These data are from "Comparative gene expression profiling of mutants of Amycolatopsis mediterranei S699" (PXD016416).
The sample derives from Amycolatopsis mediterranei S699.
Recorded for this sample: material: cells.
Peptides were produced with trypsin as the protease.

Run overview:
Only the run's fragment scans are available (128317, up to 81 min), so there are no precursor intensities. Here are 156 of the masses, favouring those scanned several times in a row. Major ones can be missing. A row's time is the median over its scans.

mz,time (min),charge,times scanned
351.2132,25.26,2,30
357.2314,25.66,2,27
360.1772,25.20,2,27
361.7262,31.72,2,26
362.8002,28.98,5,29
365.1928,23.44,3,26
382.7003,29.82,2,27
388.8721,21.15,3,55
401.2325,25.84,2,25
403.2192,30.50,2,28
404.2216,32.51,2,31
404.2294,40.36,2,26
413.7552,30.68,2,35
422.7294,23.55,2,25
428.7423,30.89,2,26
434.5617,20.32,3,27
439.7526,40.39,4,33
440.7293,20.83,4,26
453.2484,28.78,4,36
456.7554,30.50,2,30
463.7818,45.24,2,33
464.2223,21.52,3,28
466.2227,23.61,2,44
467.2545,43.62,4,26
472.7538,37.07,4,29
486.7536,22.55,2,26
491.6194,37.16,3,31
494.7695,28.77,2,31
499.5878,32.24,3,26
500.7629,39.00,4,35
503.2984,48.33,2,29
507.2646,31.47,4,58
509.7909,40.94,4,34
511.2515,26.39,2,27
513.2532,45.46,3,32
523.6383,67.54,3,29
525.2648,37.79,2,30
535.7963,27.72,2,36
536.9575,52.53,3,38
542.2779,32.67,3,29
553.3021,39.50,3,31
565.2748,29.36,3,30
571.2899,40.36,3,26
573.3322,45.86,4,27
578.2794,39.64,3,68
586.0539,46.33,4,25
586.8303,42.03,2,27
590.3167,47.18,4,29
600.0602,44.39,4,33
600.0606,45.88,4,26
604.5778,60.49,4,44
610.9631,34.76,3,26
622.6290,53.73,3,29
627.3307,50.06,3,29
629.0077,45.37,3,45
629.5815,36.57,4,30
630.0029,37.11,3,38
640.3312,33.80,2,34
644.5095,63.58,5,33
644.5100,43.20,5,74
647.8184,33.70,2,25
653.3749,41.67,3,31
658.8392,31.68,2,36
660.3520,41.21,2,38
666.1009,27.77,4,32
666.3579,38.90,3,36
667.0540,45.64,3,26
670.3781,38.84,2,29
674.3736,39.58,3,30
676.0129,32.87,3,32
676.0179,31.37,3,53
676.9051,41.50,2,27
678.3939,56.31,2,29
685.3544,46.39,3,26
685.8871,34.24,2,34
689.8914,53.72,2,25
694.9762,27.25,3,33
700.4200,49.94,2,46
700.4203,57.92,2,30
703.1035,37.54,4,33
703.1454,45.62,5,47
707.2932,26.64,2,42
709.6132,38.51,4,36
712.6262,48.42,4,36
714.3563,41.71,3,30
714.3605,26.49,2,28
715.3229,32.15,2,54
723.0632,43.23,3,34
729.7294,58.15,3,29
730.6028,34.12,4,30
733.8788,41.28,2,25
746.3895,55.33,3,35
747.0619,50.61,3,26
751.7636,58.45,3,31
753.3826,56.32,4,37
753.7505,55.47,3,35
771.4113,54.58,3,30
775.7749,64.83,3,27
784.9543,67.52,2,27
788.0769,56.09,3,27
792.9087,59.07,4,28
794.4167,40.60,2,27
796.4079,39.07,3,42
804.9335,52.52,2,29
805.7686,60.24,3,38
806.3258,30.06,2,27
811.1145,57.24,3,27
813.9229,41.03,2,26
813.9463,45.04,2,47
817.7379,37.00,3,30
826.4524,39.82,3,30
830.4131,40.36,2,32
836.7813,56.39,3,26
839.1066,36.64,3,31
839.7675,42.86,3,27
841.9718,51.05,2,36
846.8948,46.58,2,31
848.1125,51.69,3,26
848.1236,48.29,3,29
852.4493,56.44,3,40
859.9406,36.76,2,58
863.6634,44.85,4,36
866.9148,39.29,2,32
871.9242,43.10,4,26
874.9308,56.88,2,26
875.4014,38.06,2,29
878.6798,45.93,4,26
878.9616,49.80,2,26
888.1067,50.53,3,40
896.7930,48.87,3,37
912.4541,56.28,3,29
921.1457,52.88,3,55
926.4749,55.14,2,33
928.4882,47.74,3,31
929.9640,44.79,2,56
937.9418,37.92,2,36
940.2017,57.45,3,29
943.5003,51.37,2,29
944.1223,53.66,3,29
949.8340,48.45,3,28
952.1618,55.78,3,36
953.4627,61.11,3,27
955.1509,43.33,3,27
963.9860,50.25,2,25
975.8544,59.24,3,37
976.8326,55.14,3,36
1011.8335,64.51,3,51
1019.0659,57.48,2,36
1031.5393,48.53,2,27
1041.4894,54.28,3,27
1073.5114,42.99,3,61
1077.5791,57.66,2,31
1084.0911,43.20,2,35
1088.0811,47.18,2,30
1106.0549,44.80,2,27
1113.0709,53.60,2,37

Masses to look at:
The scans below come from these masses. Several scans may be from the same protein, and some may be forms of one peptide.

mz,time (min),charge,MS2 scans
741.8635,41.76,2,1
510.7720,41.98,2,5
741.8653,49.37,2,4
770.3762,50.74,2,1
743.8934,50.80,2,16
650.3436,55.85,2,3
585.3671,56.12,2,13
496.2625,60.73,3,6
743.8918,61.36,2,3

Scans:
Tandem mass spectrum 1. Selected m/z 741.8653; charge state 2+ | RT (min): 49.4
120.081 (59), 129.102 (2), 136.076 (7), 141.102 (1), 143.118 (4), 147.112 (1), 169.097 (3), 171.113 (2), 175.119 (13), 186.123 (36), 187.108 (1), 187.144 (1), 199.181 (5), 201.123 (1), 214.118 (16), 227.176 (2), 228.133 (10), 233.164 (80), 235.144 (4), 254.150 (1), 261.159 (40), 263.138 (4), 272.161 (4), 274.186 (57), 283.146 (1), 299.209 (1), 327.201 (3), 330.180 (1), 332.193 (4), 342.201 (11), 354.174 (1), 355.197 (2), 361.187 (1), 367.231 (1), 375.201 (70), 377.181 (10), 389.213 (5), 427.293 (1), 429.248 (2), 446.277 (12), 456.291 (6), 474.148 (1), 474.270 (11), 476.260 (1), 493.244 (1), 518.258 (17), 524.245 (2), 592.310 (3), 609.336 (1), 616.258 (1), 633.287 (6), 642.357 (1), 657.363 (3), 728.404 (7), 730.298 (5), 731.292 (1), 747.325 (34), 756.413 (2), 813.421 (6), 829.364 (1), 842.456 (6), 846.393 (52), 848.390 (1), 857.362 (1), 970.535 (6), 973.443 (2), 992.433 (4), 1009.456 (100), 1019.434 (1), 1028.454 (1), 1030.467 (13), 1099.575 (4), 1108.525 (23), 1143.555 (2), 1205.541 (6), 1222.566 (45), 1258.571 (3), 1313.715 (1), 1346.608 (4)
Candidates:
1. FINVYVNDEDVR 99%
Source protein: ThiS/MoaD family protein (RAM_39625, A0A9R0P4U8)
Ions assigned: 120.081 -> immonium F, 136.076 -> immonium Y, 175.119 -> y1, 186.123 -> NV-CO internal, 214.118 -> NV internal, 228.133 -> IN internal, 233.164 -> a2, 235.144 -> VY-CO internal, 261.159 -> b2, 263.138 -> VY internal, 274.186 -> y2, 327.201 -> INV internal, 375.201 -> b3, 377.181 -> NVY internal, 389.213 -> y3, 446.277 -> a4, 474.148 -> NDED internal, 474.270 -> b4, 518.258 -> y4, 616.258 -> y5-NH3, 633.287 -> y5, 730.298 -> y6-NH3, 747.325 -> y6, 829.364 -> y7-NH3, 846.393 -> y7, 992.433 -> y8-NH3, 1009.456 -> y8, 1108.525 -> y9, 1205.541 -> y10-NH3, 1222.566 -> y10

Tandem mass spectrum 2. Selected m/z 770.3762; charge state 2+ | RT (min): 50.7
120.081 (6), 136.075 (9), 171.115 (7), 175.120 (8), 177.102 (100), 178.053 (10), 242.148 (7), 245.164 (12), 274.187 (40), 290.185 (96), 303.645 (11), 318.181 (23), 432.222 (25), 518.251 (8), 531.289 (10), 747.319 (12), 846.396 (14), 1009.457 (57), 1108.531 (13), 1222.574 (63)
Against scan 1, the neutral mass is about 57.02 Da heavier. The peaks in common include that scan's y1, y2, y4, y6, y7, y8, y9 and y10. Shifted by that mass: scan 1's b2 to 318.181, b3 to 432.222, b4 to 531.289.
Candidates:
1. (+57.02)-FINVYVNDEDVR 60%
Source protein: ThiS/MoaD family protein (RAM_39625, A0A9R0P4U8), if the peptide is right
Ions assigned: 120.081 -> immonium F, 136.075 -> immonium Y, 175.120 -> y1, 177.102 -> a1, 274.187 -> y2, 290.185 -> a2, 318.181 -> b2, 432.222 -> b3, 518.251 -> y4, 531.289 -> b4, 747.319 -> y6, 846.396 -> y7, 1009.457 -> y8, 1108.531 -> y9, 1222.574 -> y10

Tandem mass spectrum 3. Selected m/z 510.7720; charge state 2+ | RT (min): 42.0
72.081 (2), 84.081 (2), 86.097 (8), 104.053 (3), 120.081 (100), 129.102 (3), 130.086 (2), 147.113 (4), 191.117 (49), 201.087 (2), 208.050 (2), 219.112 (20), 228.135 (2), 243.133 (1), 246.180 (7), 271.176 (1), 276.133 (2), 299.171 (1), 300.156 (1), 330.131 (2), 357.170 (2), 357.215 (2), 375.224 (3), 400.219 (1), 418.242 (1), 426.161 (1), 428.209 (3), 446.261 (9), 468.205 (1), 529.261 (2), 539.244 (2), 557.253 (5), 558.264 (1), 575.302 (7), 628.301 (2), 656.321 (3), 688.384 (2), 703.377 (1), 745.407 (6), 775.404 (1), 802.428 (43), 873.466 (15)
Candidates:
1. FAGGLEAEVK 99%
Source protein: ThiS/MoaD family protein (RAM_39625, A0A9R0P4U8)
Ions assigned: 72.081 -> immonium V, 84.081 -> immonium K-NH3, 86.097 -> immonium L/I, 120.081 -> immonium F, 129.102 -> y1-H2O, 130.086 -> y1-NH3, 147.113 -> y1, 191.117 -> a2, 201.087 -> EA internal, 219.112 -> b2, 228.135 -> GGL internal, 243.133 -> LE internal, 246.180 -> y2, 276.133 -> b3, 299.171 -> AGGL internal, 300.156 -> GLE internal, 330.131 -> EAE internal, 357.215 -> y3-H2O, 375.224 -> y3, 446.261 -> y4, 575.302 -> y5, 628.301 -> b7-H2O, 688.384 -> y6, 745.407 -> y7, 802.428 -> y8, 873.466 -> y9

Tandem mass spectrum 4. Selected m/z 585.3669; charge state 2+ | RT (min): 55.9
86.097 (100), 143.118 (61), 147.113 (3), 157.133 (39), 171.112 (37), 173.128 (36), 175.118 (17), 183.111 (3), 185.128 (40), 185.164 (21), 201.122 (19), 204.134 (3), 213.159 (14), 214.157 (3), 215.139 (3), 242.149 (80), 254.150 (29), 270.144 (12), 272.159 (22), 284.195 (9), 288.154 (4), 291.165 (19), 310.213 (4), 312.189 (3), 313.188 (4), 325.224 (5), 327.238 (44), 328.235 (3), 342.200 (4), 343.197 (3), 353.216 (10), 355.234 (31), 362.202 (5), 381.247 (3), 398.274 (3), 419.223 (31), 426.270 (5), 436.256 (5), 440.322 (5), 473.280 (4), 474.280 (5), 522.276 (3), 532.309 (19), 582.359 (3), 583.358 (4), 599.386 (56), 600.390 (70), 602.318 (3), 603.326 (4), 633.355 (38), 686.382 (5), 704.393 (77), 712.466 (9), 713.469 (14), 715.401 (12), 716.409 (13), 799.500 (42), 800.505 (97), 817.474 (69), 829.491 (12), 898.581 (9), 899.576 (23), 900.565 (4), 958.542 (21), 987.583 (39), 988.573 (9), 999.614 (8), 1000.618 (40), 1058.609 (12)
Candidates:
1. AVTVSIPTILR 99%
Source protein: ThiS/MoaD family protein (RAM_39625, A0A9R0P4U8)
Ions assigned: 86.097 -> immonium L/I, 143.118 -> a2, 171.112 -> b2, 175.118 -> y1, 254.150 -> b3-H2O, 270.144 -> TVS-H2O internal, 272.159 -> b3, 288.154 -> TVS internal, 312.189 -> IPT internal, 353.216 -> b4-H2O, 582.359 -> y5-NH3, 599.386 -> y5, 712.466 -> y6, 799.500 -> y7, 999.614 -> y9
Likely also present: LAGLLATLGASGK (2+), giving 147.113 -> y1, 185.128 -> b2, 204.134 -> y2, 242.149 -> b3, 291.165 -> y3, 355.234 -> b4, 362.202 -> y4, 419.223 -> y5, 532.309 -> y6, 633.355 -> y7, 704.393 -> y8, 817.474 -> y9, 987.583 -> y11, 1058.609 -> y12

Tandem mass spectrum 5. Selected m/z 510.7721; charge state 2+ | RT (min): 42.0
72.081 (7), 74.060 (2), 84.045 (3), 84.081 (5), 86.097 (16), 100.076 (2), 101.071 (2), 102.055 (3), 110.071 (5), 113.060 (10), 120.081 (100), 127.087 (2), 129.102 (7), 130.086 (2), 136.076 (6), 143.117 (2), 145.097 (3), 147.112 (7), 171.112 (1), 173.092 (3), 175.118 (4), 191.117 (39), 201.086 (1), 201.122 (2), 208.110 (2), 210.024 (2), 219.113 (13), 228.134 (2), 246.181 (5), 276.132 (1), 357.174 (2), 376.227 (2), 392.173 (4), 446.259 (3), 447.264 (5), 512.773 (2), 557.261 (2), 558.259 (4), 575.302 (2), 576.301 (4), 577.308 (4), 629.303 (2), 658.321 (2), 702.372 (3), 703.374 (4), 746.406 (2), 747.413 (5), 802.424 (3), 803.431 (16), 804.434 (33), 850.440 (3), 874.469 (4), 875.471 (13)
The same precursor as scan 3 and at about the same time. Shared peaks include that scan's b2, b3, y1, y2, y4, y5 and y8.
Candidates:
1. FAGGLEAEVK 99%
Source protein: ThiS/MoaD family protein (RAM_39625, A0A9R0P4U8)
Ions assigned: 72.081 -> immonium V, 84.045 -> immonium E-H2O, 84.081 -> immonium K-NH3, 86.097 -> immonium L/I, 102.055 -> immonium E, 120.081 -> immonium F, 129.102 -> y1-H2O, 130.086 -> y1-NH3, 143.117 -> GL-CO internal, 147.112 -> y1, 171.112 -> GL internal, 173.092 -> EA-CO internal, 191.117 -> a2, 201.086 -> EA internal, 219.113 -> b2, 228.134 -> GGL internal, 246.181 -> y2, 276.132 -> b3, 357.174 -> GGLE internal, 446.259 -> y4, 575.302 -> y5, 802.424 -> y8

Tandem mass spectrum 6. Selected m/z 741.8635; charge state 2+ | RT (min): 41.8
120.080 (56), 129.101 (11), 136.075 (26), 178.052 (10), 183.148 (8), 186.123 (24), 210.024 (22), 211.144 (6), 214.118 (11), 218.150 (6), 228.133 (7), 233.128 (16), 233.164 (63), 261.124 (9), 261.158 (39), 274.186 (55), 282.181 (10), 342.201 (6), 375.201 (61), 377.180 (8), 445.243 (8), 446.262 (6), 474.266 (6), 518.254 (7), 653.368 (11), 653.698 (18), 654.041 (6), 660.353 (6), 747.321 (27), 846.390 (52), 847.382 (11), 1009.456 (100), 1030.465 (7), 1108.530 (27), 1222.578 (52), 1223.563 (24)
The same precursor as scan 1, but 8 min earlier. Shared peaks include scan 1's b3, b4, y2, y4, y6, y7, y8 and y9.
Candidates:
1. FINVYVNDEDVR 99%
Source protein: ThiS/MoaD family protein (RAM_39625, A0A9R0P4U8)
Ions assigned: 120.080 -> immonium F, 136.075 -> immonium Y, 186.123 -> NV-CO internal, 214.118 -> NV internal, 228.133 -> IN internal, 233.164 -> a2, 261.158 -> b2, 274.186 -> y2, 375.201 -> b3, 377.180 -> NVY internal, 474.266 -> b4, 518.254 -> y4, 747.321 -> y6, 846.390 -> y7, 1009.456 -> y8, 1108.530 -> y9

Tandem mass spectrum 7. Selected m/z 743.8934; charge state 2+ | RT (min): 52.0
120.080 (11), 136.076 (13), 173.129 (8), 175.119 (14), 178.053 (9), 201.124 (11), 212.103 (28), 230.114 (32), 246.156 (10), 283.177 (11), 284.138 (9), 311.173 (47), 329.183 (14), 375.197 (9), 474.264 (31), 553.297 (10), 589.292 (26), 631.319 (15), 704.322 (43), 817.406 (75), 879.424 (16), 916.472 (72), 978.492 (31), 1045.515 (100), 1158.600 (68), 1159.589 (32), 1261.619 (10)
Candidates:
1. GATVLEVIDDVEAR 99%
Source protein: ThiS/MoaD family protein (RAM_39625, A0A9R0P4U8)
Ions assigned: 173.129 -> TV-CO internal, 175.119 -> y1, 201.124 -> TV internal, 212.103 -> b3-H2O, 230.114 -> b3, 246.156 -> y2, 311.173 -> b4-H2O, 329.183 -> b4, 375.197 -> y3, 474.264 -> y4, 553.297 -> b6-H2O, 589.292 -> y5, 704.322 -> y6, 817.406 -> y7, 916.472 -> y8, 1045.515 -> y9, 1158.600 -> y10

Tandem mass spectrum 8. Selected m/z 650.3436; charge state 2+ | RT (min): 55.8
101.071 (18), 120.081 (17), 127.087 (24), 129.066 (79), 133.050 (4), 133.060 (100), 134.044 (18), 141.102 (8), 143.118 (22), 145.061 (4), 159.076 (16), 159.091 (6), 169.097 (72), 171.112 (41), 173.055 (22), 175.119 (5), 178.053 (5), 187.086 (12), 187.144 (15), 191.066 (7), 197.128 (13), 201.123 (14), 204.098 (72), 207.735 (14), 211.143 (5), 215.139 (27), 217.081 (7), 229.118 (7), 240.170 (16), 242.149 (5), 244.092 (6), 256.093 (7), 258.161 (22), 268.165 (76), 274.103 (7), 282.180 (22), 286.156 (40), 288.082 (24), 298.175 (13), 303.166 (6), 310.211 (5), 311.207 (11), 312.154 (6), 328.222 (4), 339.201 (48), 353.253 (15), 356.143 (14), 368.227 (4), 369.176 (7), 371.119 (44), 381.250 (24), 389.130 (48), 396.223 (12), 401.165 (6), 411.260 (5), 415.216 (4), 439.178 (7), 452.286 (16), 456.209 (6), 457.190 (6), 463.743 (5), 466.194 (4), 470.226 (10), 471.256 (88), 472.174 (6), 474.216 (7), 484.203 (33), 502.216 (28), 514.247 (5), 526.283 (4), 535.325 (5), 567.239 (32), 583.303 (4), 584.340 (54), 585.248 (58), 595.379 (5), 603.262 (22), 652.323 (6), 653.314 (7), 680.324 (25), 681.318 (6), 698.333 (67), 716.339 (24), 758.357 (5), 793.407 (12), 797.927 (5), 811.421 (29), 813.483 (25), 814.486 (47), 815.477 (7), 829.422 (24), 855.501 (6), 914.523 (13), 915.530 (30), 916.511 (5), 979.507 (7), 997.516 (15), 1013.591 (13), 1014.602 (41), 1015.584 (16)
Candidates:
1. DGDTLTILPAVAGG 99%
Source protein: ThiS/MoaD family protein (RAM_39625, A0A9R0P4U8)
Ions assigned: 133.060 -> y2, 145.061 -> a2, 173.055 -> b2, 204.098 -> y3, 242.149 -> AVA internal, 256.093 -> GDT-H2O internal, 268.165 -> PAV internal, 274.103 -> GDT internal, 282.180 -> LPA internal, 288.082 -> b3, 303.166 -> y4, 310.211 -> LTI-H2O internal, 328.222 -> LTI internal, 339.201 -> PAVA internal, 371.119 -> b4-H2O, 381.250 -> LPAV internal, 389.130 -> b4, 396.223 -> PAVAG internal, 471.256 -> y6, 474.216 -> a5, 484.203 -> b5-H2O, 502.216 -> b5, 584.340 -> y7, 585.248 -> b6-H2O, 603.262 -> b6, 698.333 -> b7-H2O, 716.339 -> b7, 811.421 -> b8-H2O, 829.422 -> b8, 979.507 -> b10-H2O, 997.516 -> b10

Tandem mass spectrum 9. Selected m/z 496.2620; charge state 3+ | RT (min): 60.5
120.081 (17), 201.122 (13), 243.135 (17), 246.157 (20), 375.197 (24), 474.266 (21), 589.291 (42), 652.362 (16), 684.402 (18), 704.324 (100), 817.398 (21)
The same neutral mass as scan 7, in a different charge state, but 9 min later. Recurring here: that scan's y2, y3, y4, y5, y6 and y7.
Candidates:
1. GATVLEVIDDVEAR 90%
Source protein: ThiS/MoaD family protein (RAM_39625, A0A9R0P4U8)
Ions assigned: 201.122 -> TV internal, 243.135 -> LE internal, 246.157 -> y2, 375.197 -> y3, 474.266 -> y4, 589.291 -> y5, 652.362 -> b7-H2O, 704.324 -> y6, 817.398 -> y7

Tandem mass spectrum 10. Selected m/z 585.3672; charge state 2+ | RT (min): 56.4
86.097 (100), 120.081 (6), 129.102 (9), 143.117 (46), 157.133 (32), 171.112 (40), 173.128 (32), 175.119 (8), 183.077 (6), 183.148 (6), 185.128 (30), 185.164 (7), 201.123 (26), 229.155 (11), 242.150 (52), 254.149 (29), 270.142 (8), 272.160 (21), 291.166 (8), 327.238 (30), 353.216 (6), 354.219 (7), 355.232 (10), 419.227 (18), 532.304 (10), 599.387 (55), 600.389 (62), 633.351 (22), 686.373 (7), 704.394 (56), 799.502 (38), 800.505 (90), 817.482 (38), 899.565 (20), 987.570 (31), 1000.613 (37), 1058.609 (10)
The same precursor as scan 4. Recurring here: that scan's b2, b3, y1, y5 and y7.
Candidates:
1. AVTVSIPTILR 99%
Source protein: ThiS/MoaD family protein (RAM_39625, A0A9R0P4U8)
Ions assigned: 86.097 -> immonium L/I, 143.117 -> a2, 171.112 -> b2, 175.119 -> y1, 254.149 -> b3-H2O, 272.160 -> b3, 353.216 -> b4-H2O, 599.387 -> y5, 799.502 -> y7
Likely also present: LAGLLATLGASGK (2+), giving 185.128 -> b2, 242.150 -> b3, 291.166 -> y3, 355.232 -> b4, 419.227 -> y5, 532.304 -> y6, 633.351 -> y7, 704.394 -> y8, 817.482 -> y9

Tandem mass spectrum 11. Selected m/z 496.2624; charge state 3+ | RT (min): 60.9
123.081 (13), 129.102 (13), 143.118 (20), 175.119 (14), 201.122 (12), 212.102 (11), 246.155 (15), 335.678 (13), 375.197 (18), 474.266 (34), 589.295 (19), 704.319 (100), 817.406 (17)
Same precursor as scan 9 and at about the same time. Recurring here: scan 9's y2, y3, y4, y5, y6 and y7.
Candidates:
1. GATVLEVIDDVEAR 99%
Source protein: ThiS/MoaD family protein (RAM_39625, A0A9R0P4U8)
Ions assigned: 175.119 -> y1, 201.122 -> TV internal, 212.102 -> b3-H2O, 246.155 -> y2, 375.197 -> y3, 474.266 -> y4, 589.295 -> y5, 704.319 -> y6, 817.406 -> y7

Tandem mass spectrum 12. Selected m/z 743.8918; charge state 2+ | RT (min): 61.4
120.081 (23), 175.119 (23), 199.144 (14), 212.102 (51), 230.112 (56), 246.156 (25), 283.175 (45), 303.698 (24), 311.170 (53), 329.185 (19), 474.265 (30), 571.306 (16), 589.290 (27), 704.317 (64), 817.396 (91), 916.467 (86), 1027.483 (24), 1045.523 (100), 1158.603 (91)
Same precursor as scan 7, but 9 min later. The peaks in common include that scan's y2, y4, y5, y6, y7, y8, y9 and y10.
Candidates:
1. GATVLEVIDDVEAR 99%
Source protein: ThiS/MoaD family protein (RAM_39625, A0A9R0P4U8)
Ions assigned: 175.119 -> y1, 212.102 -> b3-H2O, 230.112 -> b3, 246.156 -> y2, 311.170 -> b4-H2O, 329.185 -> b4, 474.265 -> y4, 571.306 -> b6, 589.290 -> y5, 704.317 -> y6, 817.396 -> y7, 916.467 -> y8, 1045.523 -> y9, 1158.603 -> y10

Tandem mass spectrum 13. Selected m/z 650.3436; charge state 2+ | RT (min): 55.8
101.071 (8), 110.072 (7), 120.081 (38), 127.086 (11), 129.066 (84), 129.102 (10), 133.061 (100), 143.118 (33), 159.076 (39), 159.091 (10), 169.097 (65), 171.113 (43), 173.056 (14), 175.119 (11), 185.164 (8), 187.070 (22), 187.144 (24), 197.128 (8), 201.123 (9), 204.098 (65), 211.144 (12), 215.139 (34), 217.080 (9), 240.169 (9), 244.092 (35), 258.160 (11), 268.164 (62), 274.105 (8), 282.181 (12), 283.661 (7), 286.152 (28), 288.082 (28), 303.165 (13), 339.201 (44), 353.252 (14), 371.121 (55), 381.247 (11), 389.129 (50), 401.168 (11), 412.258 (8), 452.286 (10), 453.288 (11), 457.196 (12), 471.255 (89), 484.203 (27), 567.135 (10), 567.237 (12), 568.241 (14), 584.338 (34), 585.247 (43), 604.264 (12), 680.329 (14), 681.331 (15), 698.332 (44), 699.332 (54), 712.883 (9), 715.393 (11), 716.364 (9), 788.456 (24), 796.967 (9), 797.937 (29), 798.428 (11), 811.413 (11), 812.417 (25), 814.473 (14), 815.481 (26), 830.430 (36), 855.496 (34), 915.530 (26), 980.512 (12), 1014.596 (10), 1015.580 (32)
The same precursor as scan 8 and at about the same time. Recurring here: scan 8's b2, b3, b4, y2, y3, y4, y6 and y7.
Candidates:
1. DGDTLTILPAVAGG 99%
Source protein: ThiS/MoaD family protein (RAM_39625, A0A9R0P4U8)
Ions assigned: 133.061 -> y2, 173.056 -> b2, 204.098 -> y3, 268.164 -> PAV internal, 274.105 -> GDT internal, 282.181 -> LPA internal, 288.082 -> b3, 303.165 -> y4, 339.201 -> PAVA internal, 371.121 -> b4-H2O, 381.247 -> LPAV internal, 389.129 -> b4, 471.255 -> y6, 484.203 -> b5-H2O, 584.338 -> y7, 585.247 -> b6-H2O, 698.332 -> b7-H2O, 811.413 -> b8-H2O

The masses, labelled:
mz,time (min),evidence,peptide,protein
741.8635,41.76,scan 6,FINVYVNDEDVR,ThiS/MoaD family protein (A0A9R0P4U8)
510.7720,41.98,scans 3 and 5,FAGGLEAEVK,ThiS/MoaD family protein (A0A9R0P4U8)
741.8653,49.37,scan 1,FINVYVNDEDVR,ThiS/MoaD family protein (A0A9R0P4U8)
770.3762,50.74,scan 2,(+57.02)-FINVYVNDEDVR (uncertain),"ThiS/MoaD family protein (A0A9R0P4U8), if the peptide is right"
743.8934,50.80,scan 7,GATVLEVIDDVEAR,ThiS/MoaD family protein (A0A9R0P4U8)
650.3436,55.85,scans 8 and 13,DGDTLTILPAVAGG,ThiS/MoaD family protein (A0A9R0P4U8)
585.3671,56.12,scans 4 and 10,AVTVSIPTILR,ThiS/MoaD family protein (A0A9R0P4U8)
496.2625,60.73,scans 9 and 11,GATVLEVIDDVEAR,ThiS/MoaD family protein (A0A9R0P4U8)
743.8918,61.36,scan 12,GATVLEVIDDVEAR,ThiS/MoaD family protein (A0A9R0P4U8)

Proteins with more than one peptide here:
- Scans 1, 3, 4, 5, 6, 7, 8, 9, 10, 11, 12 and 13: 5 peptides of ThiS/MoaD family protein (RAM_39625, A0A9R0P4U8). These scans cover residues 2-12, 25-38 and 55-90 of its 90 residues. Scan 2 may belong here too.